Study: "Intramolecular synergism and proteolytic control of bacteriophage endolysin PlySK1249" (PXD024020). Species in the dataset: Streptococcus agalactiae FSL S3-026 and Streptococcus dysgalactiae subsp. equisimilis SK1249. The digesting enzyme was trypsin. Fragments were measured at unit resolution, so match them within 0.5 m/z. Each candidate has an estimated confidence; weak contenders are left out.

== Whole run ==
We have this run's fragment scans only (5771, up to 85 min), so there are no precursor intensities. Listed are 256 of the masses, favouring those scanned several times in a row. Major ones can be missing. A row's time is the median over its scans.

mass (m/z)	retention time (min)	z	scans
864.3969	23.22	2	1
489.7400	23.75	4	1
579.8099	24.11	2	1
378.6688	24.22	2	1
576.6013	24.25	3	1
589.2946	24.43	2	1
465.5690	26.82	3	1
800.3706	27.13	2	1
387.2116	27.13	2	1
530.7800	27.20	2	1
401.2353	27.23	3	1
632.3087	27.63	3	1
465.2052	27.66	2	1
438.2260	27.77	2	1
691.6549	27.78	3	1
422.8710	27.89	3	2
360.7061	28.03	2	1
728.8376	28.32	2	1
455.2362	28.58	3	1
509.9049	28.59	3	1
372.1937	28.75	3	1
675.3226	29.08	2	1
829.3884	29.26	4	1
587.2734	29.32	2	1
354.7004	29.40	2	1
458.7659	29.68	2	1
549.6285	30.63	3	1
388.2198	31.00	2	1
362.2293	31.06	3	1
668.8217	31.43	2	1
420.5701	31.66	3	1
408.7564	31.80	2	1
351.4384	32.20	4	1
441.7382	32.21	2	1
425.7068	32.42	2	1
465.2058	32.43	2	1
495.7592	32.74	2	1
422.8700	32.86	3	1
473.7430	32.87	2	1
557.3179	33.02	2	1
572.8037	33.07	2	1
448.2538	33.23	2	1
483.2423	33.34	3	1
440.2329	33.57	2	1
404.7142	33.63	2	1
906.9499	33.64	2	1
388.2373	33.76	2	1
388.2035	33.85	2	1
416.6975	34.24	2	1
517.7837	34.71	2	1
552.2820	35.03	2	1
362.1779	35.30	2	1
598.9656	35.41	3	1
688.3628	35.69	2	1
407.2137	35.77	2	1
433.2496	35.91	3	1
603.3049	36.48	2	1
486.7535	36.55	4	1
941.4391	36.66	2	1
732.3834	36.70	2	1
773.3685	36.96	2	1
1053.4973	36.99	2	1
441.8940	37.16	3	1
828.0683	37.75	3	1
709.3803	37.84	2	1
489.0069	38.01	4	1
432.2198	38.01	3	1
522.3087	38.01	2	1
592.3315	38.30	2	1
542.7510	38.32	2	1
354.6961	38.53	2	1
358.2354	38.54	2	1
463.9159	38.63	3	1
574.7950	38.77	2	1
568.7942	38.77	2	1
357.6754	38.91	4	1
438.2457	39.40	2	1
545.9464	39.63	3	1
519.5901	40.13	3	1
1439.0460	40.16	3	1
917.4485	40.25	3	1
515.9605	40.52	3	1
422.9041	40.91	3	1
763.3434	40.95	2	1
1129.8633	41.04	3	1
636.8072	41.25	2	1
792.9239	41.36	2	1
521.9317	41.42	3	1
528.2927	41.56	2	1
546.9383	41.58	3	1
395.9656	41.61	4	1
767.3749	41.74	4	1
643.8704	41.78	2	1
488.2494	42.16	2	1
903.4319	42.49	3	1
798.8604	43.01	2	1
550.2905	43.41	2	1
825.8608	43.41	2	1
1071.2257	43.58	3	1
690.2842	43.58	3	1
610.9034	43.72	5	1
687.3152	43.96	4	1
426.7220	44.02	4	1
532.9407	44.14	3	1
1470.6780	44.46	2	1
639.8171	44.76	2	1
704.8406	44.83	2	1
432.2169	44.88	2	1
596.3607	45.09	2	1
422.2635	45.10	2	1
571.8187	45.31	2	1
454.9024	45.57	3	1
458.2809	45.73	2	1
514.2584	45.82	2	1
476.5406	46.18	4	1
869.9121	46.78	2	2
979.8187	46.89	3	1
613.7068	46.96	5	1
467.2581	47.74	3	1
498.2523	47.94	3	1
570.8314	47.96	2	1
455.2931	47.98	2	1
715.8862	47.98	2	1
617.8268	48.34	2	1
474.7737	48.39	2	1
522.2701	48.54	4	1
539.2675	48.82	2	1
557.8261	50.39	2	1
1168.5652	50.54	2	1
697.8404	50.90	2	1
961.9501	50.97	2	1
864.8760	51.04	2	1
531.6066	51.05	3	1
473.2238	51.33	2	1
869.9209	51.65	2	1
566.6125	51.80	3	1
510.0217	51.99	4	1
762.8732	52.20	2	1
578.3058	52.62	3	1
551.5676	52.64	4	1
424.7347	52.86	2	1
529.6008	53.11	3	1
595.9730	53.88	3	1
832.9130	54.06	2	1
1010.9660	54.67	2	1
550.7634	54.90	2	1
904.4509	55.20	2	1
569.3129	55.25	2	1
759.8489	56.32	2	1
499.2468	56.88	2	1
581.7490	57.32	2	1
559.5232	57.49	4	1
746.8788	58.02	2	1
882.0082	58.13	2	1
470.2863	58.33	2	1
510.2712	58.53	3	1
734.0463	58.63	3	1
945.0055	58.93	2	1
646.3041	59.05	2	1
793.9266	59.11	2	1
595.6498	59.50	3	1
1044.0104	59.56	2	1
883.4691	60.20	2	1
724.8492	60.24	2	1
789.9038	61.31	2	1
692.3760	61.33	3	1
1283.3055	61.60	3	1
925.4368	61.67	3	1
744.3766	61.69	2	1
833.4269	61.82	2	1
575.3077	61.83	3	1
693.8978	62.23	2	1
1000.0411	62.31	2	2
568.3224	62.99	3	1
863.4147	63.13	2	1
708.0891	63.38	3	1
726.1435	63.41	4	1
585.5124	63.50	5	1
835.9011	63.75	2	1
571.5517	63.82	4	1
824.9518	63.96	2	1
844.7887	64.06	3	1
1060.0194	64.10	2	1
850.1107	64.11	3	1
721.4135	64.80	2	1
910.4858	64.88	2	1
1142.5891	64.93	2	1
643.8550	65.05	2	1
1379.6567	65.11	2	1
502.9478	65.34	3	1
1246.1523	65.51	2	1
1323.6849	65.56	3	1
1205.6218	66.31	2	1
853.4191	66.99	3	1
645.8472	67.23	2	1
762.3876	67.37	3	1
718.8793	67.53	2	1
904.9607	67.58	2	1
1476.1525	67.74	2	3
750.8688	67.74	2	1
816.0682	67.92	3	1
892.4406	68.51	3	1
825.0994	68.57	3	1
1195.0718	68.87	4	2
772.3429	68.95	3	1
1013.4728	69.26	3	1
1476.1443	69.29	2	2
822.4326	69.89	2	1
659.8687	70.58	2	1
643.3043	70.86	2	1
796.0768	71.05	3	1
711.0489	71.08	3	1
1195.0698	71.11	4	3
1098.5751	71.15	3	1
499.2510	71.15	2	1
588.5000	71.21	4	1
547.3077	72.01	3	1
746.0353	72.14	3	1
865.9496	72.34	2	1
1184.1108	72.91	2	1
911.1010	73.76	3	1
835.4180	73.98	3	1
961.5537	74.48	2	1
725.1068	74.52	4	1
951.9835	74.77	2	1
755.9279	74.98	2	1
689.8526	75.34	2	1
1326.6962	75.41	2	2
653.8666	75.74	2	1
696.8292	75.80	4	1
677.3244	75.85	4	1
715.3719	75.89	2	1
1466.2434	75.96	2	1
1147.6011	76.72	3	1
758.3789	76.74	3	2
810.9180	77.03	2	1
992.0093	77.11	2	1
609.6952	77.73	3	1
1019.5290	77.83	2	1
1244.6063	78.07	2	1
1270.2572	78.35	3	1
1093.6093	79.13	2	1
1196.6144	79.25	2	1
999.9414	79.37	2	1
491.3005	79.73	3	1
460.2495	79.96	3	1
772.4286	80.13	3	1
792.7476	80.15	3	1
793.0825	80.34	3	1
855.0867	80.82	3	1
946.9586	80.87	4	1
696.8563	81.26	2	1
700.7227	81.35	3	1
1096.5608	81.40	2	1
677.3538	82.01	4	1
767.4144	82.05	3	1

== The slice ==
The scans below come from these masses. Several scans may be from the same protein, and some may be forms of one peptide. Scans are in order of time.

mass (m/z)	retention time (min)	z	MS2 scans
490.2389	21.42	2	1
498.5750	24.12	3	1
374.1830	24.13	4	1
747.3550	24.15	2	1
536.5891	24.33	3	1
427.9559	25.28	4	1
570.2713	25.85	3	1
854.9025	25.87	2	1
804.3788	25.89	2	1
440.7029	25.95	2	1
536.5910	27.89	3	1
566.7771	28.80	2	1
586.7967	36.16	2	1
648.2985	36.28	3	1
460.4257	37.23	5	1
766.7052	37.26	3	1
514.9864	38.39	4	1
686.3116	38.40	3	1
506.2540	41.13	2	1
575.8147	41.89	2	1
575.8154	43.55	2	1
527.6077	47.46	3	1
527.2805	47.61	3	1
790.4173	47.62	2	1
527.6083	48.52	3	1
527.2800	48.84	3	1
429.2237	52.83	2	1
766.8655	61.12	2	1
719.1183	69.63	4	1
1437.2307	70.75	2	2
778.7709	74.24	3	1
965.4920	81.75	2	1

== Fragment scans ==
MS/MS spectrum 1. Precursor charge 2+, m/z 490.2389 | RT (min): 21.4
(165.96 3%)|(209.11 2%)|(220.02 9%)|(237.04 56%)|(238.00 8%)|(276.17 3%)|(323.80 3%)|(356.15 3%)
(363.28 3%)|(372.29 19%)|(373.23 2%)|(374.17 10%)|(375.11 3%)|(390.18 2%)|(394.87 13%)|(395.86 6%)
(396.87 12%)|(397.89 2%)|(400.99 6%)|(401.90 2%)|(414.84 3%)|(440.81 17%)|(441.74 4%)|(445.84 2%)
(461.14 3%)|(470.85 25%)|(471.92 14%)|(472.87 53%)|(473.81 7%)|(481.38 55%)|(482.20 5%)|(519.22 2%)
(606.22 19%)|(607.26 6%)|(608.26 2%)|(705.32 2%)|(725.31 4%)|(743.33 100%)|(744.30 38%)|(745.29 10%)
Proposed sequence: VHHSENTR
Confidence: confident, 99%
Protein: Matrixin (NCTC8181_02089, A0A0H1YZP0)
Explained peaks: 209.11 = a2, 237.04 = b2, 276.17 = y2, 356.15 = b3-H2O, 372.29 = y6++ or y3-H2O, 374.17 = b3, 375.11 = b3 isotope, 390.18 = y3, 440.81 = y7++, 461.14 = b4, 481.38 = precursor-H2O++, 519.22 = y4, 606.22 = y5, 607.26 = y5 isotope, 725.31 = y6-H2O, 743.33 = y6, 744.30 = y6 isotope

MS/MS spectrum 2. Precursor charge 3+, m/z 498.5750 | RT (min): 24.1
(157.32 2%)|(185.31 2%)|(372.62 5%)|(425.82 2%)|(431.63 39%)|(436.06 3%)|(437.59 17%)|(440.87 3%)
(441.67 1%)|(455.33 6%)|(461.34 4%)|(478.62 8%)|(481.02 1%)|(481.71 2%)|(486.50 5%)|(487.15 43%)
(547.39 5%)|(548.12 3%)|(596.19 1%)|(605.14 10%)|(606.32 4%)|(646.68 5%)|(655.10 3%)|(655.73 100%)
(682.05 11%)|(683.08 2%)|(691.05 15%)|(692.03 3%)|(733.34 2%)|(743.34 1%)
Proposed sequence: LATDNVHHSENTR
Confidence: confident, 99%
Protein: Matrixin (NCTC8181_02089, A0A0H1YZP0)
Explained peaks: 185.31 = b2, 437.59 = y11+++, 487.15 = a5, 547.39 = y9++, 605.14 = y10++, 655.73 = y11++, 682.05 = y12-H2O++, 691.05 = y12++, 743.34 = y6

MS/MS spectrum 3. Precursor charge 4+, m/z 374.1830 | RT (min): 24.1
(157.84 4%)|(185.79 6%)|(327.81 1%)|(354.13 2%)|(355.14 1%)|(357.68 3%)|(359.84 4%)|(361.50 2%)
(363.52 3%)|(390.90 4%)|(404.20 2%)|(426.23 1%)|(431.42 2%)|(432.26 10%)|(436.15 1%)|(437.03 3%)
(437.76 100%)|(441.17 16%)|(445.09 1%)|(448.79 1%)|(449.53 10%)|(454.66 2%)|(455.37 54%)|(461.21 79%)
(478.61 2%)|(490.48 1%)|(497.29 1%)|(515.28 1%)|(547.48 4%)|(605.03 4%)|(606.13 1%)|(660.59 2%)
Proposed sequence: LATDNVHHSENTR
Confidence: confident, 99%
Protein: Matrixin (NCTC8181_02089, A0A0H1YZP0)
Explained peaks: 441.17 = y7++, 461.21 = y12+++, 547.48 = y9++, 605.03 = y10++, 660.59 = b12++

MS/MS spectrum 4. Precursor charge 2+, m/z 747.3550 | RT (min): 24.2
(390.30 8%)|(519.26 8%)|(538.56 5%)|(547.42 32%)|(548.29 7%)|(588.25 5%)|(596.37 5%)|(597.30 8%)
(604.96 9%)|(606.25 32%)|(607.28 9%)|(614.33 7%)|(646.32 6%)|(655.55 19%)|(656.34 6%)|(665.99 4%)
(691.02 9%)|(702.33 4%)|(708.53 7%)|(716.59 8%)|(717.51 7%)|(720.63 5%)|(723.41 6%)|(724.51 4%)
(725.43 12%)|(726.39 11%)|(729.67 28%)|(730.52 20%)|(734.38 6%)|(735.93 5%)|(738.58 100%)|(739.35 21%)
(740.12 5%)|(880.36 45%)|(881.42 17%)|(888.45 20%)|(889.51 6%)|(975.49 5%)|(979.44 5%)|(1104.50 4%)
The same neutral mass as scan 2, in a different charge state and at about the same time. Shared peaks include scan 2's y9++, y10++, y11++ and y12++.
Proposed sequence: LATDNVHHSENTR
Confidence: confident, 99%
Protein: Matrixin (NCTC8181_02089, A0A0H1YZP0)
Explained peaks: 390.30 = y3, 519.26 = y4, 547.42 = y9++, 588.25 = y5-H2O, 596.37 = b6-H2O, 597.30 = b6-NH3, 604.96 = y10++, 606.25 = y5, 607.28 = y5 isotope, 614.33 = b6, 646.32 = y11-H2O++, 655.55 = y11++, 691.02 = y12++, 723.41 = a7, 725.43 = y6-H2O, 734.38 = b7-NH3, 738.58 = precursor-H2O++, 880.36 = y7, 881.42 = y7 isotope, 888.45 = b8, 889.51 = b8 isotope, 975.49 = b9, 979.44 = y8, 1104.50 = b10

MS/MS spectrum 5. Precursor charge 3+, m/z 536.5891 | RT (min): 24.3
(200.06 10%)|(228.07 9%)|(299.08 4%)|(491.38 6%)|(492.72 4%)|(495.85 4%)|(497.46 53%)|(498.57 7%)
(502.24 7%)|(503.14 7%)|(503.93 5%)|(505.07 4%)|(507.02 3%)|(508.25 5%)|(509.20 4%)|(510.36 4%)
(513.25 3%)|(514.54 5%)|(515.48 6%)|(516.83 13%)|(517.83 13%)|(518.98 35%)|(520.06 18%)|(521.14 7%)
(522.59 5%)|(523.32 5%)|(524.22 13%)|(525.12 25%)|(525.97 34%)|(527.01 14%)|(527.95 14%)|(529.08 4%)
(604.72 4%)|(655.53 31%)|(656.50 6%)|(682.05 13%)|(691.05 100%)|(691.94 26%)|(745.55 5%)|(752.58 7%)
Compared with scan 2, the neutral mass is about 114.04 Da heavier. Recurring here: that scan's y10++, y11++ and y12++. Moved by the same mass: scan 2's b2 to 299.08 (b3 here).
Proposed sequence: NLATDNVHHSENTR
Confidence: tentative, 55%
Protein: Matrixin (NCTC8181_02089, A0A0H1YZP0), if the peptide is right
Explained peaks: 200.06 = a2, 228.07 = b2, 299.08 = b3, 518.98 = y4, 604.72 = y10++, 655.53 = y11++, 682.05 = y12-H2O++, 691.05 = y12++

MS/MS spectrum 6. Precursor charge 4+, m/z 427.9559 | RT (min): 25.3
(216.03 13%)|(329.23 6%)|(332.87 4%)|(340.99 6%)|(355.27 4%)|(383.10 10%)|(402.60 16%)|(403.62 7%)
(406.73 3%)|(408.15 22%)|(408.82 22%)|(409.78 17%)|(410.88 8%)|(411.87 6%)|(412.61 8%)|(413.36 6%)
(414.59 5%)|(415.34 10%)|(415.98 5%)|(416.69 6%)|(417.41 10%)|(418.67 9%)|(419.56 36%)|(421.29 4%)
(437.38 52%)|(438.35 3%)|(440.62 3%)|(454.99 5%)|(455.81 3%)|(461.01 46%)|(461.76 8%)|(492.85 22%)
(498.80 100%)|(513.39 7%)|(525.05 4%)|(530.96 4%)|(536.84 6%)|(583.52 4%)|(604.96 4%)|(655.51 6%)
Relative to scan 2, this peptide measures about 215.09 Da heavier. Shared peaks include scan 2's y10++, y11++ and y11+++.
Proposed sequence: TNLATDNVHHSENTR
Confidence: leaning, 65%
Protein: Matrixin (NCTC8181_02089, A0A0H1YZP0), if the peptide is right
Explained peaks: 216.03 = b2, 329.23 = b3, 383.10 = b4-NH3, 415.34 = b8++, 437.38 = y11+++, 461.01 = y12+++, 498.80 = y13+++, 604.96 = y10++, 655.51 = y11++

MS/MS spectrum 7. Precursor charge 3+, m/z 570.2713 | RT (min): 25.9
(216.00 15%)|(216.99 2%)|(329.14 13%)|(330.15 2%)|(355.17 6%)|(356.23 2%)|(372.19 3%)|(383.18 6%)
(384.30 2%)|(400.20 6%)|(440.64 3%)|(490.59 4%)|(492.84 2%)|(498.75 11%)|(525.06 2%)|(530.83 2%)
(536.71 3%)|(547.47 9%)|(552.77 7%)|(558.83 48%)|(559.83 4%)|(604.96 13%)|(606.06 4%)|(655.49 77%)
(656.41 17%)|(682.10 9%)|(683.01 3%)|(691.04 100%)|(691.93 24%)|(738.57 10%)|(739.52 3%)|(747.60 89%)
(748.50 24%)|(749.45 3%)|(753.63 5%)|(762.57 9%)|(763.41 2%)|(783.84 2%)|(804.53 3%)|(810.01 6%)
Compared with scan 2, this peptide measures about 215.09 Da heavier. Recurring here: that scan's y9++, y10++, y11++ and y12++. Moved by the same mass: scan 2's b2 to 400.20 (b4 here).
Proposed sequence: TNLATDNVHHSENTR
Confidence: confident, 99%
Protein: Matrixin (NCTC8181_02089, A0A0H1YZP0)
Explained peaks: 216.00 = b2, 329.14 = b3, 383.18 = b4-NH3, 384.30 = b4-NH3 isotope, 400.20 = b4, 498.75 = y13+++, 547.47 = y9++, 604.96 = y10++, 655.49 = y11++, 682.10 = y12-H2O++ or y12-NH3++, 691.04 = y12++, 738.57 = y13-H2O++, 747.60 = y13++, 804.53 = y14++

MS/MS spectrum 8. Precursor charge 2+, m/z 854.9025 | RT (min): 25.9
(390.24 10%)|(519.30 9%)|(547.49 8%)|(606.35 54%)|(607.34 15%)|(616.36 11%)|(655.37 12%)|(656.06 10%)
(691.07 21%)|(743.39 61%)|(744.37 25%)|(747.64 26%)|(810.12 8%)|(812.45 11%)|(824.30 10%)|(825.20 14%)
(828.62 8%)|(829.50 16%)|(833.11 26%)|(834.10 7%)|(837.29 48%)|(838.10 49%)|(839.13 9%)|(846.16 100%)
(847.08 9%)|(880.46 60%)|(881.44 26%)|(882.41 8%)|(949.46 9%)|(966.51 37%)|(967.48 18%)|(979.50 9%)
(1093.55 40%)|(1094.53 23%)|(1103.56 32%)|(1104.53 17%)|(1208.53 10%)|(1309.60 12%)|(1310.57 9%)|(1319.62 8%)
Same neutral mass as scan 7, at another charge and at about the same time. The peaks in common include that scan's y9++, y11++, y12++ and y13++.
Proposed sequence: TNLATDNVHHSENTR
Confidence: confident, 99%
Protein: Matrixin (NCTC8181_02089, A0A0H1YZP0)
Explained peaks: 390.24 = y3, 519.30 = y4, 547.49 = y9++, 606.35 = y5, 607.34 = y5 isotope, 616.36 = b6, 655.37 = y11++, 691.07 = y12++, 743.39 = y6, 744.37 = y6 isotope, 747.64 = y13++, 812.45 = b8-NH3, 829.50 = b8, 846.16 = precursor-H2O++, 880.46 = y7, 881.44 = y7 isotope, 949.46 = b9-NH3, 966.51 = b9, 967.48 = b9 isotope, 979.50 = y8, 1093.55 = y9, 1094.53 = y9 isotope, 1103.56 = b10, 1104.53 = b10 isotope, 1208.53 = y10, 1309.60 = y11, 1310.57 = y11 isotope, 1319.62 = b12

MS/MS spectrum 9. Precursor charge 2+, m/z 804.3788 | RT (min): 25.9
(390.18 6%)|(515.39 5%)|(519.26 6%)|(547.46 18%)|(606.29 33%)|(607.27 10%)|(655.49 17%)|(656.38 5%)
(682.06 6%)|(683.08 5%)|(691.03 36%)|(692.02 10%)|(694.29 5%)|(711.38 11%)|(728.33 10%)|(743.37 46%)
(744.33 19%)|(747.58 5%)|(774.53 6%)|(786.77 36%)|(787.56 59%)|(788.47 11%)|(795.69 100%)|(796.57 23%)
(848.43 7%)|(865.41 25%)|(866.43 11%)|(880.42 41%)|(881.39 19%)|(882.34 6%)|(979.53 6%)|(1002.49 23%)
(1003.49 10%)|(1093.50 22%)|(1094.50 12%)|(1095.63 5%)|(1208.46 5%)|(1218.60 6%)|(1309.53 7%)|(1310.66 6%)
Relative to scan 8, this peptide measures about 101.05 Da lighter. Recurring here: scan 8's y8, y9, y9++, y10, y11, y11++, y12++ and y13++. Shifted by that mass: that scan's b6 to 515.39 (b5 here), b8 to 728.33 (b7 here), b9 to 865.41 (b8 here), b10 to 1002.49 (b9 here), b12 to 1218.60 (b11 here).
Proposed sequence: NLATDNVHHSENTR
Confidence: confident, 99%
Protein: Matrixin (NCTC8181_02089, A0A0H1YZP0)
Explained peaks: 390.18 = y3, 515.39 = b5, 519.26 = y4, 547.46 = y9++, 606.29 = y5, 607.27 = y5 isotope, 655.49 = y11++, 691.03 = y12++, 711.38 = b7-NH3, 728.33 = b7, 743.37 = y6, 744.33 = y6 isotope, 747.58 = y13++, 795.69 = precursor-H2O++, 848.43 = b8-NH3, 865.41 = b8, 866.43 = b8 isotope, 880.42 = y7, 881.39 = y7 isotope, 979.53 = y8, 1002.49 = b9, 1003.49 = b9 isotope, 1093.50 = y9, 1094.50 = y9 isotope, 1208.46 = y10, 1218.60 = b11, 1309.53 = y11, 1310.66 = y11 isotope

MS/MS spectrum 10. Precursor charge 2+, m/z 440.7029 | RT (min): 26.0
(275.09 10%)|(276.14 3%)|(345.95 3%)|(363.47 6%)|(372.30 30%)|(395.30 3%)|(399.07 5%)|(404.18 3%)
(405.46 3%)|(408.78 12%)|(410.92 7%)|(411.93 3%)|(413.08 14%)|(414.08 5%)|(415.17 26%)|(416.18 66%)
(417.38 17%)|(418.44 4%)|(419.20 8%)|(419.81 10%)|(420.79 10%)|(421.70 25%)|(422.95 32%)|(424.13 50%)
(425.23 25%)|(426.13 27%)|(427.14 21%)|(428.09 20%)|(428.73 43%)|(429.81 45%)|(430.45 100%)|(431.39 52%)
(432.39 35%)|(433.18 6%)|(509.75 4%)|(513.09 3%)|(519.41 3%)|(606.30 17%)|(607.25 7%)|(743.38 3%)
Proposed sequence: HHSENTR
Confidence: doubtful, 35%
Protein: Matrixin (NCTC8181_02089, A0A0H1YZP0), if the peptide is right
Explained peaks: 275.09 = b2, 372.30 = y6++, 519.41 = y4, 606.30 = y5, 607.25 = y5 isotope, 743.38 = y6

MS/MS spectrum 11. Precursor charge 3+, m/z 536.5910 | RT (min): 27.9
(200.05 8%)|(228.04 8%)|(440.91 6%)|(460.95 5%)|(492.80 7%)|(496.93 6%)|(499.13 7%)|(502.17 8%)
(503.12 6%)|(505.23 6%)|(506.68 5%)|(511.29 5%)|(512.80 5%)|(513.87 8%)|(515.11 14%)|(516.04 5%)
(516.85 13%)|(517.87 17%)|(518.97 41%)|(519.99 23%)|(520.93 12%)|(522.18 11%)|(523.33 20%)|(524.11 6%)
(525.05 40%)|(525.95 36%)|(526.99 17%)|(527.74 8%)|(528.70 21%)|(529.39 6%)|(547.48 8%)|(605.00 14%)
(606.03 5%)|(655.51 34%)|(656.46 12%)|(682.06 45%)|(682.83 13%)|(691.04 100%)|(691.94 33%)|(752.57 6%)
Same neutral mass as scan 9, in a different charge state, but 2 min later. Shared peaks include scan 9's b5, y4, y11++ and y12++.
Proposed sequence: NLATDNVHHSENTR
Confidence: confident, 98%
Protein: Matrixin (NCTC8181_02089, A0A0H1YZP0)
Explained peaks: 200.05 = a2, 228.04 = b2, 515.11 = b5, 516.04 = b5 isotope, 518.97 = y4, 605.00 = y10++, 655.51 = y11++, 691.04 = y12++

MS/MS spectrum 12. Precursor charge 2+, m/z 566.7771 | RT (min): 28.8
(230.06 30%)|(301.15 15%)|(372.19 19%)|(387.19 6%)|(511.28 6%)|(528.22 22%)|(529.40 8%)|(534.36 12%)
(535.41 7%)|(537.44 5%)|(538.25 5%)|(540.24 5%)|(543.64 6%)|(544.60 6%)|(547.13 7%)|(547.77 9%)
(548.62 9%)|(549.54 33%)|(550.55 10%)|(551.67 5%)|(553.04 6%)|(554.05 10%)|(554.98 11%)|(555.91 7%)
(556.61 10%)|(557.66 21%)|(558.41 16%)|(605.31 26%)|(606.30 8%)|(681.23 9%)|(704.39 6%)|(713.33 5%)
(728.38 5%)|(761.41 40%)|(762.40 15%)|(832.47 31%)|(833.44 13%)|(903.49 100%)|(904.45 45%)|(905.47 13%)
Proposed sequence: TQAAGVAETER
Confidence: fairly confident, 90%
Protein: a variant or close relative of Matrixin (NCTC8181_02089, A0A0H1YZP0)
Explained peaks: 230.06 = b2, 301.15 = b3, 372.19 = b4, 387.19 = y3-H2O, 511.28 = b6-NH3, 528.22 = b6, 529.40 = b6 isotope, 534.36 = y4, 557.66 = precursor-H2O++, 605.31 = y5, 606.30 = y5 isotope, 704.39 = y6, 728.38 = b8, 761.41 = y7, 762.40 = y7 isotope, 832.47 = y8, 833.44 = y8 isotope, 903.49 = y9, 904.45 = y9 isotope

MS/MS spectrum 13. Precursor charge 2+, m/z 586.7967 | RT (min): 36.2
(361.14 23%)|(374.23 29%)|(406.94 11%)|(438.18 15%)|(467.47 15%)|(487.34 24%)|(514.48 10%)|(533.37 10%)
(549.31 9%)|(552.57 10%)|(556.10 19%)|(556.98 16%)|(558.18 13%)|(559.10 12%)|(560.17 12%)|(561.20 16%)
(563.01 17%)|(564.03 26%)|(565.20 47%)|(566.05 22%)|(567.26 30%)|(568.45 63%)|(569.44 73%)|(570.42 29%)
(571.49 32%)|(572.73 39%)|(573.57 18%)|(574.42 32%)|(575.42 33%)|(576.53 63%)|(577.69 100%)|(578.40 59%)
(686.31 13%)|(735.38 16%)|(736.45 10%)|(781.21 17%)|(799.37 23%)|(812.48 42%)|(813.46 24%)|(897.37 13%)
Proposed sequence: GTDSPEVIAQR
Confidence: fairly confident, 90%
Protein: Guanylate kinase (gmk, P65220)
Explained peaks: 361.14 = b4, 374.23 = y3, 406.94 = y7++, 487.34 = y4, 577.69 = precursor-H2O++, 686.31 = b7, 799.37 = b8, 812.48 = y7, 813.46 = y7 isotope

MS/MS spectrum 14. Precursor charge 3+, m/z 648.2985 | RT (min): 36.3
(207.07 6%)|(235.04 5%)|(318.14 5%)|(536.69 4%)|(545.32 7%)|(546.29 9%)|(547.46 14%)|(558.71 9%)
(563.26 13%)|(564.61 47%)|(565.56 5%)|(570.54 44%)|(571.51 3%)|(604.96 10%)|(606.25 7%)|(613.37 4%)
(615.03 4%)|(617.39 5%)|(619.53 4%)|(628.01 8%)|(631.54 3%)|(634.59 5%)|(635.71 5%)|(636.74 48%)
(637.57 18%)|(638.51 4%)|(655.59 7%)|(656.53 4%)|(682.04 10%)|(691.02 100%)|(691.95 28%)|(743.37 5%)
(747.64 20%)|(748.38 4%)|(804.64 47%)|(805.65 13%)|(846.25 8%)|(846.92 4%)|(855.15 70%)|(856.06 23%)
Against scan 7, this peptide measures about 234.08 Da heavier. The peaks in common include that scan's y9++, y10++, y11++, y12++, y13++ and y14++. Shifted by that mass: scan 7's b3 to 563.26 (b5 here).
Proposed sequence: SFTNLATDNVHHSENTR
Confidence: fairly confident, 90%
Protein: Matrixin (NCTC8181_02089, A0A0H1YZP0)
Explained peaks: 207.07 = a2, 235.04 = b2, 318.14 = b3-H2O, 545.32 = b5-H2O, 546.29 = b5-NH3, 547.46 = y9++, 563.26 = b5, 570.54 = y15+++, 604.96 = y10++, 606.25 = y5, 655.59 = y11++, 682.04 = y12-H2O++, 691.02 = y12++, 743.37 = y6, 747.64 = y13++, 804.64 = y14++, 855.15 = y15++

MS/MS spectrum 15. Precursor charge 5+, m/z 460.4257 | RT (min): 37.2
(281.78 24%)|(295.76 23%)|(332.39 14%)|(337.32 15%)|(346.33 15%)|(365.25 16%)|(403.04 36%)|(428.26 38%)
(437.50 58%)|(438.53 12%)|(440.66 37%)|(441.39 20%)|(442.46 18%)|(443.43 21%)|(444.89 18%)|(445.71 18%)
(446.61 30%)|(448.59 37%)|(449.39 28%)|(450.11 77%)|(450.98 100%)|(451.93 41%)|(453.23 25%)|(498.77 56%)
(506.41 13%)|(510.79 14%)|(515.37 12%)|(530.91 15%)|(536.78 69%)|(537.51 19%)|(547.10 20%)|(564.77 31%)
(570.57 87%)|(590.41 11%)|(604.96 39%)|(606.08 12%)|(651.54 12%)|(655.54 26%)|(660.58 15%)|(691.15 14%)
Against scan 14, the neutral mass is about 355.22 Da heavier. Shared peaks include that scan's y10++, y11++ and y15+++. Moved by the same mass: scan 14's b2 to 590.41 (b5 here).
Proposed sequence: LKNSFTNLATDNVHHSENTR
Confidence: fairly confident, 90%
Protein: Matrixin (NCTC8181_02089, A0A0H1YZP0)
Explained peaks: 295.76 = b5++, 346.33 = b6++, 437.50 = y11+++, 443.43 = b4, 498.77 = y13+++, 536.78 = y14+++ or b10-H2O++, 570.57 = y15+++, 590.41 = b5, 604.96 = y10++, 655.54 = y11++, 660.58 = b12++, 691.15 = y12++ or b6

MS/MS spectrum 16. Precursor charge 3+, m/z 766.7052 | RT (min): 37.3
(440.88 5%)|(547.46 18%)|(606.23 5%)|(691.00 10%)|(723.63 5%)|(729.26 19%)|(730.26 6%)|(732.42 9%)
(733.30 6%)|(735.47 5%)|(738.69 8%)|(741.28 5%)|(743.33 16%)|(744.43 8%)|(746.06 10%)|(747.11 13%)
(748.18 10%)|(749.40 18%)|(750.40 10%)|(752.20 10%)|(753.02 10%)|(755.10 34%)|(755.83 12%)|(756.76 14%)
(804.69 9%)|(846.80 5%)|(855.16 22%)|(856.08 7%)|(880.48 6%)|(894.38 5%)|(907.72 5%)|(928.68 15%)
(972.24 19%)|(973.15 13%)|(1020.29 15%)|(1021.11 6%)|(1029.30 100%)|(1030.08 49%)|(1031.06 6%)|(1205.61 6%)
Compared with scan 14, this peptide measures about 355.22 Da heavier. Recurring here: scan 14's y5, y6, y9++, y12++, y14++ and y15++.
Proposed sequence: LKNSFTNLATDNVHHSENTR
Confidence: fairly confident, 90%
Protein: Matrixin (NCTC8181_02089, A0A0H1YZP0)
Explained peaks: 440.88 = y7++, 547.46 = y9++, 606.23 = y5, 691.00 = y12++, 729.26 = y19+++, 743.33 = y6, 744.43 = y6 isotope, 747.11 = y13++, 804.69 = y14++, 855.16 = y15++, 880.48 = y7, 928.68 = y16++, 972.24 = y17++, 1029.30 = y18++, 1205.61 = b11

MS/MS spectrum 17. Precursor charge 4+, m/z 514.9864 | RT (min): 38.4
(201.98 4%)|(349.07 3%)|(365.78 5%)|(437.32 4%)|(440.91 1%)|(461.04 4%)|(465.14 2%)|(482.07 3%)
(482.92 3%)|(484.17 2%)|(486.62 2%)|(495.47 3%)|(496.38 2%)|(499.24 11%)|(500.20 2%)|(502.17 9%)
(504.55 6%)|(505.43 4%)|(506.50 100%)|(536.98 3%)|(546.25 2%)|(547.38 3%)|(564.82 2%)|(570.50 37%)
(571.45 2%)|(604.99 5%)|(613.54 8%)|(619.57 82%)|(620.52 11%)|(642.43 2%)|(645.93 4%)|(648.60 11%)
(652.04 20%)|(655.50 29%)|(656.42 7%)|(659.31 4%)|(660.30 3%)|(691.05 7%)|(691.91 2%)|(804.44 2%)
Relative to scan 14, the neutral mass is about 114.04 Da heavier. The peaks in common include that scan's y10++, y11++, y12++ and y15+++. Moved by the same mass: scan 14's b2 to 349.07 (b3 here).
Proposed sequence: NSFTNLATDNVHHSENTR
Confidence: fairly confident, 90%
Protein: Matrixin (NCTC8181_02089, A0A0H1YZP0)
Explained peaks: 201.98 = b2, 349.07 = b3, 482.92 = b9++, 502.17 = y4-NH3, 546.25 = b5-H2O, 570.50 = y15+++, 604.99 = y10++, 619.57 = y16+++, 648.60 = y17+++, 655.50 = y11++, 659.31 = b6-H2O, 691.05 = y12++

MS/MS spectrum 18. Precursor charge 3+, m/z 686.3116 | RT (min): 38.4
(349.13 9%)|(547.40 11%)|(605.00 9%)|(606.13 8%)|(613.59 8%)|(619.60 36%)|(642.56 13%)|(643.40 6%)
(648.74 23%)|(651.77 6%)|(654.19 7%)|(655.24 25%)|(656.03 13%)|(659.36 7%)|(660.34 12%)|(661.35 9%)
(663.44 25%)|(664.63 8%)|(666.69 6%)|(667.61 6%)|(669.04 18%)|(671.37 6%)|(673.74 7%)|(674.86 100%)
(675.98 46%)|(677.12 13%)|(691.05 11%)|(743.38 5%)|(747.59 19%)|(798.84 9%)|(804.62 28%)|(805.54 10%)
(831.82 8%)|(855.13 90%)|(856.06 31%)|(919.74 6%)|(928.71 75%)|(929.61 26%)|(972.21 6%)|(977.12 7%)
The same neutral mass as scan 17, at another charge and at about the same time. Shared peaks include scan 17's b3, y10++, y11++, y12++ and y16+++.
Proposed sequence: NSFTNLATDNVHHSENTR
Confidence: fairly confident, 90%
Protein: Matrixin (NCTC8181_02089, A0A0H1YZP0)
Explained peaks: 349.13 = b3, 547.40 = y9++, 605.00 = y10++, 619.60 = y16+++, 648.74 = b12-H2O++ or y17+++, 655.24 = y11++, 659.36 = b6-H2O, 660.34 = b6-NH3, 691.05 = y12++, 743.38 = y6, 747.59 = y13++, 804.62 = y14++, 855.13 = y15++, 928.71 = y16++, 972.21 = y17++

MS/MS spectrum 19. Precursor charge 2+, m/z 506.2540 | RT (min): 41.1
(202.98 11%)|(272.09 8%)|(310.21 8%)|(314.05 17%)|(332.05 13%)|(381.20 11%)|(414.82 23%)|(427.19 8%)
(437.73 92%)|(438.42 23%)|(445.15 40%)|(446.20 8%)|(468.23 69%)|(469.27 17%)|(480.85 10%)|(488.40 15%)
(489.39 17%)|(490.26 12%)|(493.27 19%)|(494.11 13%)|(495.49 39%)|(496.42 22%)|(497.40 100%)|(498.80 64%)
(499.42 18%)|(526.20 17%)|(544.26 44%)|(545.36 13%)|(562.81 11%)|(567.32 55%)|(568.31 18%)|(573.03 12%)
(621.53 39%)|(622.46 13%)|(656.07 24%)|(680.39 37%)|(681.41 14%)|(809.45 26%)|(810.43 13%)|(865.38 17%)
Proposed sequence: DSELVSAYK
Confidence: confident, 99%
Protein: Matrixin (NCTC8181_02089, A0A0H1YZP0)
Explained peaks: 202.98 = b2, 310.21 = y2, 314.05 = b3-H2O, 332.05 = b3, 381.20 = y3, 427.19 = b4-H2O, 445.15 = b4, 446.20 = b4 isotope, 468.23 = y4, 469.27 = y4 isotope, 497.40 = precursor-H2O++, 526.20 = b5-H2O, 544.26 = b5, 545.36 = b5 isotope, 567.32 = y5, 568.31 = y5 isotope, 680.39 = y6, 681.41 = y6 isotope, 809.45 = y7, 810.43 = y7 isotope, 865.38 = b8

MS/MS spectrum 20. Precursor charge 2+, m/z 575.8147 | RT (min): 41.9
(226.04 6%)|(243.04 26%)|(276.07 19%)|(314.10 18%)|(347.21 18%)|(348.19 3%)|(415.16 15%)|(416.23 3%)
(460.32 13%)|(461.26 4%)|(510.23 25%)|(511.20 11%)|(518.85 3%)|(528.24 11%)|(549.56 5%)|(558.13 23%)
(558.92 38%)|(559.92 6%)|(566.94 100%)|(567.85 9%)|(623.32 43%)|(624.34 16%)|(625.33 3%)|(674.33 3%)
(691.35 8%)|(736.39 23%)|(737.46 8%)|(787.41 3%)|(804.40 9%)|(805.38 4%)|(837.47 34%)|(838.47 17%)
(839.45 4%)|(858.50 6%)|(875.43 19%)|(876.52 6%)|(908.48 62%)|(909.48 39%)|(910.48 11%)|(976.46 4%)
Proposed sequence: NQATIYIATR
Confidence: confident, 99%
Protein: Matrixin (NCTC8181_02089, A0A0H1YZP0)
Explained peaks: 226.04 = b2-NH3, 243.04 = b2, 276.07 = y2, 314.10 = b3, 347.21 = y3, 415.16 = b4, 416.23 = b4 isotope, 460.32 = y4, 461.26 = y4 isotope, 510.23 = b5-H2O, 518.85 = y9++, 528.24 = b5, 566.94 = precursor-H2O++, 623.32 = y5, 624.34 = y5 isotope, 674.33 = b6-NH3, 691.35 = b6, 736.39 = y6, 737.46 = y6 isotope, 787.41 = b7-NH3, 804.40 = b7, 805.38 = b7 isotope, 837.47 = y7, 838.47 = y7 isotope, 858.50 = b8-NH3, 875.43 = b8, 876.52 = b8 isotope, 908.48 = y8, 909.48 = y8 isotope, 976.46 = b9

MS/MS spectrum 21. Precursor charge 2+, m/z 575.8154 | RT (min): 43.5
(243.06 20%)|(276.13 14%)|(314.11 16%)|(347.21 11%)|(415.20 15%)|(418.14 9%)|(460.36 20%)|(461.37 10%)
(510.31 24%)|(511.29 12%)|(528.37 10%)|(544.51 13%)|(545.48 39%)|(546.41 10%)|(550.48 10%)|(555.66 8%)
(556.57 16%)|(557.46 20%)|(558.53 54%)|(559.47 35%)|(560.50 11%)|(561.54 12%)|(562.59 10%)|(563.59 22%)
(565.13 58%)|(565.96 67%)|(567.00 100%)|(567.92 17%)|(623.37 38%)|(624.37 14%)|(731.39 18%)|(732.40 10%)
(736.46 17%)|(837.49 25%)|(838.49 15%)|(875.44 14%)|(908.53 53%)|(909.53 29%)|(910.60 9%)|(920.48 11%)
Same precursor as scan 20, but 2 min later. The peaks in common include scan 20's b8, y2, y3, y4, y5, y6, y7 and y8.
Proposed sequence: NQATIYIATR
Confidence: confident, 99%
Protein: Matrixin (NCTC8181_02089, A0A0H1YZP0)
Explained peaks: 243.06 = b2, 276.13 = y2, 314.11 = b3, 347.21 = y3, 415.20 = b4, 460.36 = y4, 510.31 = b5-H2O, 528.37 = b5, 567.00 = precursor-H2O++, 623.37 = y5, 624.37 = y5 isotope, 736.46 = y6, 837.49 = y7, 838.49 = y7 isotope, 875.44 = b8, 908.53 = y8, 909.53 = y8 isotope

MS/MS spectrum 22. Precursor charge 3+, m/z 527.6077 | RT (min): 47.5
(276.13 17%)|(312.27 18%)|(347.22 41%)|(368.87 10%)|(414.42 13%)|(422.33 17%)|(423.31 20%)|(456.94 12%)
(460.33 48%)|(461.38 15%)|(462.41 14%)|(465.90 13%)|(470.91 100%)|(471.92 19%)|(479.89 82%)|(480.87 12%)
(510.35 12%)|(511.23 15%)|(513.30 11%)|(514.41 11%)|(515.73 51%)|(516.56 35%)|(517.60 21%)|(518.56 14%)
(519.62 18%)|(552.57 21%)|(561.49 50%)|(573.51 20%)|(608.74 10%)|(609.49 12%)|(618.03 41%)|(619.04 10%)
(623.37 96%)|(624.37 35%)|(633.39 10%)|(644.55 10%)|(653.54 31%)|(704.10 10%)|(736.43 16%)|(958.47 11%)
Compared with scan 21, the neutral mass is about 430.19 Da heavier. Shared peaks include scan 21's y2, y3, y4, y5 and y6. Shifted by that mass: that scan's b5 to 958.47 (b8 here).
Proposed sequence: WDKN[Deamidated]QATIYIATR
Confidence: leaning, 80%
Other candidates: WDKNQ[Deamidated]ATIYIATR, doubtful, 15%
Protein: Matrixin (NCTC8181_02089, A0A0H1YZP0)
Explained peaks under the best match: 276.13 = y2, 312.27 = y5++, 347.22 = y3, 368.87 = y6++, 414.42 = b7-H2O++, 423.31 = b7++, 460.33 = y4, 461.38 = y4 isotope, 465.90 = y12+++, 470.91 = b8-H2O++, 479.89 = b8++, 561.49 = b9++, 618.03 = b10++, 623.37 = y5, 624.37 = y5 isotope, 644.55 = b11-H2O++, 653.54 = b11++, 704.10 = b12++, 736.43 = y6, 958.47 = b8

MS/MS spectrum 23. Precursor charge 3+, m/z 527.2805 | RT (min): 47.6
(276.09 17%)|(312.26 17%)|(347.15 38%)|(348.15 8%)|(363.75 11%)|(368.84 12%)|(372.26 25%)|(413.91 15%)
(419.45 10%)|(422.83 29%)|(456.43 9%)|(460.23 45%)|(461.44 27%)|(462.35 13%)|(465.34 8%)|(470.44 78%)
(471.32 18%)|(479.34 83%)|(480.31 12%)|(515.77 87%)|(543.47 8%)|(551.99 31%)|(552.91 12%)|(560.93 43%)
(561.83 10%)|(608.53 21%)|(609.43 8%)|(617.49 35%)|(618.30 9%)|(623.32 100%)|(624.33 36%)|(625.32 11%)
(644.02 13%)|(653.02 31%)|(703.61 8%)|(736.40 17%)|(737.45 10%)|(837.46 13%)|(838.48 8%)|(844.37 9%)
Against scan 21, this peptide measures about 429.20 Da heavier. Recurring here: scan 21's y2, y3, y4, y5, y6 and y7. Moved by the same mass: that scan's b4 to 844.37 (b7 here).
Proposed sequence: WDKNQATIYIATR
Confidence: confident, 99%
Protein: Matrixin (NCTC8181_02089, A0A0H1YZP0)
Explained peaks: 276.09 = y2, 312.26 = y5++, 347.15 = y3, 368.84 = y6++, 372.26 = b6++, 419.45 = y7++, 422.83 = b7++, 460.23 = y4, 465.34 = y12+++, 470.44 = b8-H2O++, 479.34 = b8++, 560.93 = b9++, 617.49 = b10++, 623.32 = y5, 624.33 = y5 isotope, 644.02 = b11-H2O++, 653.02 = b11++, 703.61 = b12++, 736.40 = y6, 737.45 = y6 isotope, 837.46 = y7, 838.48 = y7 isotope, 844.37 = b7

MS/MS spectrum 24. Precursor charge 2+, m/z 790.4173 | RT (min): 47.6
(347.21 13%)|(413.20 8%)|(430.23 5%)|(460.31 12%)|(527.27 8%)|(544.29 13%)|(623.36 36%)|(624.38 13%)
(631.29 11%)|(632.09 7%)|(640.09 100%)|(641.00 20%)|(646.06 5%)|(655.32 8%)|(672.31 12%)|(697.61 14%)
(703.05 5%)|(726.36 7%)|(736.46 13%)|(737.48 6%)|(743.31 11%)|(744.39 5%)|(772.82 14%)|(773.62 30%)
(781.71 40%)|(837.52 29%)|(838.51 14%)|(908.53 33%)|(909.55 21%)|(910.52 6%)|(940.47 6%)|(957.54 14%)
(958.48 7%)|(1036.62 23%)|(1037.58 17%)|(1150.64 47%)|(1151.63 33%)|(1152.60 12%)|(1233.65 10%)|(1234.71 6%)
Same neutral mass as scan 23, at another charge and at about the same time. Recurring here: that scan's y3, y4, y5, y6 and y7.
Proposed sequence: WDKNQATIYIATR
Confidence: confident, 99%
Protein: Matrixin (NCTC8181_02089, A0A0H1YZP0)
Explained peaks: 347.21 = y3, 413.20 = b3-NH3, 430.23 = b3, 460.31 = y4, 527.27 = b4-NH3, 544.29 = b4, 623.36 = y5, 624.38 = y5 isotope, 640.09 = y11++, 655.32 = b5-NH3, 672.31 = b5, 697.61 = y12++, 726.36 = b6-NH3, 736.46 = y6, 737.48 = y6 isotope, 743.31 = b6, 744.39 = b6 isotope, 781.71 = precursor-H2O++, 837.52 = y7, 838.51 = y7 isotope, 908.53 = y8, 909.55 = y8 isotope, 940.47 = b8-NH3, 957.54 = b8, 958.48 = b8 isotope, 1036.62 = y9, 1037.58 = y9 isotope, 1150.64 = y10, 1151.63 = y10 isotope, 1233.65 = b10, 1234.71 = b10 isotope

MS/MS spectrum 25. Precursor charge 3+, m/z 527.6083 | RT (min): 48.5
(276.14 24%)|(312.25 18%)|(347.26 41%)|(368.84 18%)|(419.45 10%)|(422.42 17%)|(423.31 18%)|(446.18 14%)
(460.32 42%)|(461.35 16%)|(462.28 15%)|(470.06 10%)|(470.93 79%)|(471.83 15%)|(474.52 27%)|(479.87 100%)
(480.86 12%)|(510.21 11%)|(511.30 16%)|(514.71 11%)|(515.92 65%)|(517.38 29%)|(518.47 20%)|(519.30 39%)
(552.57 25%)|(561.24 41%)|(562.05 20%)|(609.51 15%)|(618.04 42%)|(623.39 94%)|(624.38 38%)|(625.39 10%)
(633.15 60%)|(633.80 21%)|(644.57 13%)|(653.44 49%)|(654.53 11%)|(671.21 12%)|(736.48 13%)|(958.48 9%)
Relative to scan 24, the neutral mass is about 0.98 Da heavier. Shared peaks include scan 24's y3, y4, y5 and y6.
Proposed sequence: WDKN[Deamidated]QATIYIATR
Confidence: leaning, 80%
Other candidates: WDKNQ[Deamidated]ATIYIATR, doubtful, 15%
Protein: Matrixin (NCTC8181_02089, A0A0H1YZP0)
Explained peaks under the best match: 276.14 = y2, 312.25 = y5++, 347.26 = y3, 368.84 = y6++, 419.45 = y7++, 423.31 = b7++, 460.32 = y4, 461.35 = y4 isotope, 470.93 = b8-H2O++, 479.87 = b8++, 561.24 = b9++, 618.04 = b10++, 623.39 = y5, 624.38 = y5 isotope, 644.57 = b11-H2O++, 653.44 = b11++, 736.48 = y6, 958.48 = b8

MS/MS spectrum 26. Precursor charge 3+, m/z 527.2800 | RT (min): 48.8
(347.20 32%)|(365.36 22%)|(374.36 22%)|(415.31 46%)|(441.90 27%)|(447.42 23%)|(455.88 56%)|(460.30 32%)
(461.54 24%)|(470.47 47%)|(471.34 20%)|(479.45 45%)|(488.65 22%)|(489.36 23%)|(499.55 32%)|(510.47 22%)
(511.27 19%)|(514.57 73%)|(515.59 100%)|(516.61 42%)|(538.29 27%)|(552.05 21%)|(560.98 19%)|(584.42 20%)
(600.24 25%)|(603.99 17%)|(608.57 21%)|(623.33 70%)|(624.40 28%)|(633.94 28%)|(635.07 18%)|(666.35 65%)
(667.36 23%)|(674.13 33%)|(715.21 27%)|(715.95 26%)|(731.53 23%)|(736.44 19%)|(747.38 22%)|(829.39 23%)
The same precursor as scan 23. The peaks in common include that scan's b8++, b9++, y3, y4, y5 and y6.
Proposed sequence: WDKNQATIYIATR
Confidence: fairly confident, 90%
Protein: Matrixin (NCTC8181_02089, A0A0H1YZP0)
Explained peaks: 347.20 = y3, 460.30 = y4, 479.45 = b8++, 560.98 = b9++, 623.33 = y5, 624.40 = y5 isotope, 736.44 = y6

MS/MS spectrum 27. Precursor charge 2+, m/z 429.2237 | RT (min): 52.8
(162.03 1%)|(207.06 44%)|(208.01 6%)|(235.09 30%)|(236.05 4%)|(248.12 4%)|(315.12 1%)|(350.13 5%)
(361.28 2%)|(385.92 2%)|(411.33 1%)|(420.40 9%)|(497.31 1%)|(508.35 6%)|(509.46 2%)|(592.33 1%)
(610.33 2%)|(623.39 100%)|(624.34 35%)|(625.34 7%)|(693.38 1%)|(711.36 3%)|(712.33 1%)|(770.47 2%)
Proposed sequence: SFDFITK
Confidence: confident, 99%
Protein: Large ribosomal subunit protein uL11 (rplK, Q8E424)
Explained peaks: 207.06 = a2, 235.09 = b2, 248.12 = y2, 350.13 = b3, 361.28 = y3, 420.40 = precursor-H2O++, 508.35 = y4, 509.46 = y4 isotope, 592.33 = b5-H2O, 610.33 = b5, 623.39 = y5, 624.34 = y5 isotope, 693.38 = b6-H2O, 711.36 = b6, 712.33 = b6 isotope

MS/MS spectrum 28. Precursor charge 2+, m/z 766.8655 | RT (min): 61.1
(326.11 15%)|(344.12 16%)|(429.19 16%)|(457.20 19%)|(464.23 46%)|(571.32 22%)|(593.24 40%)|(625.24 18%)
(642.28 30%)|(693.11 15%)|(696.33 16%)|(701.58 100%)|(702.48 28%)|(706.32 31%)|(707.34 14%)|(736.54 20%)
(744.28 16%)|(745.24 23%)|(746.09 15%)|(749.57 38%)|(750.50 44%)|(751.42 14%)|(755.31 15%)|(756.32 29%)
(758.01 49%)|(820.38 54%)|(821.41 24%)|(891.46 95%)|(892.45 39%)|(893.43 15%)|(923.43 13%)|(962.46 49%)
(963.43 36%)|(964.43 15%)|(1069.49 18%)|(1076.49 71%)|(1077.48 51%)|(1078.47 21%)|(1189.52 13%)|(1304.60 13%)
Proposed sequence: MPDLNAANLESAMR
Confidence: leaning, 80%
Other candidates: MPDLNAANIEAAM[Oxidation]R, doubtful, 15%
Protein: Large ribosomal subunit protein uL11 (rplK, Q8E424), if the peptide is right
Explained peaks under the best match: 326.11 = b3-H2O, 344.12 = b3, 429.19 = a4, 457.20 = b4, 464.23 = y4, 571.32 = b5, 593.24 = y5, 625.24 = b6-NH3, 642.28 = b6, 696.33 = b7-NH3, 701.58 = y13++, 706.32 = y6, 707.34 = y6 isotope, 758.01 = precursor-H2O++, 820.38 = y7, 821.41 = y7 isotope, 891.46 = y8, 892.45 = y8 isotope, 923.43 = b9-NH3, 962.46 = y9, 963.43 = y9 isotope, 1069.49 = b10, 1076.49 = y10, 1077.48 = y10 isotope, 1189.52 = y11, 1304.60 = y12

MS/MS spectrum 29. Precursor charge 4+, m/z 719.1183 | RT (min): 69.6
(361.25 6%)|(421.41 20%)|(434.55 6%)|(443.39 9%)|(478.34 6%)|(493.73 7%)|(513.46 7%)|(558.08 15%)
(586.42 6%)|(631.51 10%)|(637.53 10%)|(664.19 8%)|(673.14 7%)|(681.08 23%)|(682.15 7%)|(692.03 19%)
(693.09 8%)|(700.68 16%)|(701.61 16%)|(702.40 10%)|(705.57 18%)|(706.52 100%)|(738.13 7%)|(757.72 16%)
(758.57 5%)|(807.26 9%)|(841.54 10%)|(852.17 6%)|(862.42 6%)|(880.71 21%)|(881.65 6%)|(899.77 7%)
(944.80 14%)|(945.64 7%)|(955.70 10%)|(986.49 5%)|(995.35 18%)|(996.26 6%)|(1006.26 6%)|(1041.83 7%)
Proposed sequence: QAISNWNATGAFVLQTTDNPNADIIAK
Confidence: fairly confident, 90%
Protein: Matrixin (NCTC8181_02089, A0A0H1YZP0)
Explained peaks: 421.41 = y8++, 443.39 = b8++, 558.08 = b11++, 586.42 = y11++, 631.51 = b12++, 681.08 = b13++, 692.03 = y13-H2O++, 700.68 = b6 or y13++, 757.72 = y14++, 807.26 = y15++, 841.54 = y8, 852.17 = b16++, 880.71 = y16++, 944.80 = y18++, 955.70 = y9, 995.35 = y19++

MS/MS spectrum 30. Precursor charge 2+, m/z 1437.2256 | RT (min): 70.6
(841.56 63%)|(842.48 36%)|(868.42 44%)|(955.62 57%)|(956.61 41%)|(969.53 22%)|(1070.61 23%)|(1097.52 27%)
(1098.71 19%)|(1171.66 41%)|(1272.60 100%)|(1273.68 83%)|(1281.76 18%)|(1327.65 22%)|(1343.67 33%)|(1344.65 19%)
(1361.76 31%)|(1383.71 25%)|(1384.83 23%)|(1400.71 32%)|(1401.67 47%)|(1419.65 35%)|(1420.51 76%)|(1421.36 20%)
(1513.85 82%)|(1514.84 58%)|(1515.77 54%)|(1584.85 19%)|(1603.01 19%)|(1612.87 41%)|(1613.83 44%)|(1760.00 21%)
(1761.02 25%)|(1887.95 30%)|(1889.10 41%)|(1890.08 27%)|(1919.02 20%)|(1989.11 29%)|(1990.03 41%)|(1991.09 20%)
Proposed sequence: QAISNWNATGAFVLQTTDNPNADIIAK
Confidence: fairly confident, 90%
Protein: Matrixin (NCTC8181_02089, A0A0H1YZP0)
Explained peaks: 841.56 = y8, 842.48 = y8 isotope, 868.42 = b8-NH3, 955.62 = y9, 956.61 = y9 isotope, 969.53 = b9-NH3, 1070.61 = y10, 1097.52 = b11-NH3, 1098.71 = b11-NH3 isotope, 1171.66 = y11, 1272.60 = y12, 1273.68 = y12 isotope, 1343.67 = b13-NH3, 1344.65 = b13-NH3 isotope, 1383.71 = y13-NH3, 1384.83 = y13-NH3 isotope, 1400.71 = y13, 1513.85 = y14, 1514.84 = y14 isotope, 1584.85 = b15-NH3, 1612.87 = y15, 1613.83 = y15 isotope, 1760.00 = y16, 1761.02 = y16 isotope, 1887.95 = y18, 1889.10 = y18 isotope, 1919.02 = b18, 1989.11 = y19, 1990.03 = y19 isotope

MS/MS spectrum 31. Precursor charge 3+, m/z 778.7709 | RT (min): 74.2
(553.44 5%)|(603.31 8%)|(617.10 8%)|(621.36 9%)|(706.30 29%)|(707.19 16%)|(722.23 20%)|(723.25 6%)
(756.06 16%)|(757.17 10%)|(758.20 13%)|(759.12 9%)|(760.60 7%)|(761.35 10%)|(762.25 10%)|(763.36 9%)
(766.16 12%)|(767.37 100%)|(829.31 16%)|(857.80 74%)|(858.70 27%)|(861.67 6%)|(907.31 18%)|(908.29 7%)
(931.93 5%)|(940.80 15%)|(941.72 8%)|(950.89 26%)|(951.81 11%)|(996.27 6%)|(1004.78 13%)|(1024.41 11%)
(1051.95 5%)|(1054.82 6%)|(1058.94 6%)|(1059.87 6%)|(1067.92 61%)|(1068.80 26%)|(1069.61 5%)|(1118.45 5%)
Proposed sequence: VTSFSVGTLPLPEKDVLQYIK
Confidence: confident, 99%
Protein: YfaA (NCTC8181_00403, A0A7Z7K6H2)
Explained peaks: 603.31 = b6-H2O, 617.10 = y10++, 621.36 = b6, 722.23 = y12++, 761.35 = b8-H2O, 829.31 = y14++, 857.80 = y15++, 907.31 = y16++, 950.89 = y17++, 1024.41 = y18++, 1067.92 = y19++

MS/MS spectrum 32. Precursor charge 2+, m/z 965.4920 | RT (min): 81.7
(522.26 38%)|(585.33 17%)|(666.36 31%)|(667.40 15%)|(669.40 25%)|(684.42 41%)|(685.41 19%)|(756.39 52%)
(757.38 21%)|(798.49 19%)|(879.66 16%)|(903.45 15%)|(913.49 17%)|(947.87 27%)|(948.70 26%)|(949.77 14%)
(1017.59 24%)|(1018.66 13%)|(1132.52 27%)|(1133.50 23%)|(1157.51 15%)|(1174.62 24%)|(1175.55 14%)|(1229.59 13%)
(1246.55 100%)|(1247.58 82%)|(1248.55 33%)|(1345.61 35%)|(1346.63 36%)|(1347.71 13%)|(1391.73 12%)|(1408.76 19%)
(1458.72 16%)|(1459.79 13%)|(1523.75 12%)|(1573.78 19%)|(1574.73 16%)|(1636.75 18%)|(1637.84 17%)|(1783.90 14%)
Proposed sequence: ATAIDLVNDNFSFDIFK
Confidence: fairly confident, 90%
Protein: YfaA (NCTC8181_00403, A0A7Z7K6H2)
Explained peaks: 522.26 = y4, 585.33 = b6, 666.36 = b7-H2O, 667.40 = b7-H2O isotope, 669.40 = y5, 684.42 = b7, 685.41 = b7 isotope, 756.39 = y6, 757.38 = y6 isotope, 798.49 = b8, 879.66 = y15++, 903.45 = y7, 913.49 = b9, 1017.59 = y8, 1018.66 = y8 isotope, 1132.52 = y9, 1133.50 = y9 isotope, 1157.51 = b11-NH3, 1174.62 = b11, 1175.55 = b11 isotope, 1229.59 = y10-NH3, 1246.55 = y10, 1247.58 = y10 isotope, 1345.61 = y11, 1346.63 = y11 isotope, 1391.73 = b13-NH3, 1408.76 = b13, 1458.72 = y12, 1459.79 = y12 isotope, 1523.75 = b14, 1573.78 = y13, 1574.73 = y13 isotope, 1636.75 = b15, 1637.84 = b15 isotope, 1783.90 = b16

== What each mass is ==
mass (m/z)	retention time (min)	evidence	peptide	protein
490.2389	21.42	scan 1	VHHSENTR	Matrixin (A0A0H1YZP0)
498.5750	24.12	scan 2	LATDNVHHSENTR	Matrixin (A0A0H1YZP0)
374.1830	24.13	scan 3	LATDNVHHSENTR	Matrixin (A0A0H1YZP0)
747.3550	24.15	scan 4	LATDNVHHSENTR	Matrixin (A0A0H1YZP0)
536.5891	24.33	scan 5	NLATDNVHHSENTR (uncertain)	Matrixin (A0A0H1YZP0), if the peptide is right
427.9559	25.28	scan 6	TNLATDNVHHSENTR (uncertain)	Matrixin (A0A0H1YZP0), if the peptide is right
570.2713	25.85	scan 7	TNLATDNVHHSENTR	Matrixin (A0A0H1YZP0)
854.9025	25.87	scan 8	TNLATDNVHHSENTR	Matrixin (A0A0H1YZP0)
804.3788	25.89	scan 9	NLATDNVHHSENTR	Matrixin (A0A0H1YZP0)
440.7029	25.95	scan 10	HHSENTR (only a guess)	Matrixin (A0A0H1YZP0), if the peptide is right
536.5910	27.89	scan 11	NLATDNVHHSENTR	Matrixin (A0A0H1YZP0)
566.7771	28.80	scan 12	TQAAGVAETER	a variant or close relative of Matrixin (A0A0H1YZP0)
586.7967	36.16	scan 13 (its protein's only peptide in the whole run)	GTDSPEVIAQR	gmk (rests on one peptide)
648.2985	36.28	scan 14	SFTNLATDNVHHSENTR	Matrixin (A0A0H1YZP0)
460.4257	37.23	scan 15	LKNSFTNLATDNVHHSENTR	Matrixin (A0A0H1YZP0)
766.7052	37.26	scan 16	LKNSFTNLATDNVHHSENTR	Matrixin (A0A0H1YZP0)
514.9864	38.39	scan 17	NSFTNLATDNVHHSENTR	Matrixin (A0A0H1YZP0)
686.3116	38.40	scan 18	NSFTNLATDNVHHSENTR	Matrixin (A0A0H1YZP0)
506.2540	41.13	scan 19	DSELVSAYK	Matrixin (A0A0H1YZP0)
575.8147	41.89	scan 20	NQATIYIATR	Matrixin (A0A0H1YZP0)
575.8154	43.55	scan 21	NQATIYIATR	Matrixin (A0A0H1YZP0)
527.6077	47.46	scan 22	WDKN[Deamidated]QATIYIATR (site uncertain)	Matrixin (A0A0H1YZP0)
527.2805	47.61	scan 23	WDKNQATIYIATR	Matrixin (A0A0H1YZP0)
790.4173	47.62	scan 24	WDKNQATIYIATR	Matrixin (A0A0H1YZP0)
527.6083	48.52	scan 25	WDKN[Deamidated]QATIYIATR (site uncertain)	Matrixin (A0A0H1YZP0)
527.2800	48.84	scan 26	WDKNQATIYIATR	Matrixin (A0A0H1YZP0)
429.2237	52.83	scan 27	SFDFITK	rplK
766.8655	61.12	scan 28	MPDLNAANLESAMR (uncertain)	rplK, if the peptide is right
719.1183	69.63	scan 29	QAISNWNATGAFVLQTTDNPNADIIAK	Matrixin (A0A0H1YZP0)
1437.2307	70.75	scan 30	QAISNWNATGAFVLQTTDNPNADIIAK	Matrixin (A0A0H1YZP0)
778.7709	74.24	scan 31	VTSFSVGTLPLPEKDVLQYIK	YfaA (A0A7Z7K6H2)
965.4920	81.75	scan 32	ATAIDLVNDNFSFDIFK	YfaA (A0A7Z7K6H2)

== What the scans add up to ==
- Scans 1, 2, 3, 4, 7, 8, 9, 11, 12, 14, 15, 16, 17, 18, 19, 20, 21, 22, 23, 24, 25, 26, 29 and 30: 12 peptides of Matrixin (NCTC8181_02089, A0A0H1YZP0) or of its close relatives. Scans 5, 6 and 10 may belong here too.
- Scans 31 and 32: 2 peptides of YfaA (NCTC8181_00403, A0A7Z7K6H2). These scans cover residues 126-146 and 181-197 of its 200 residues.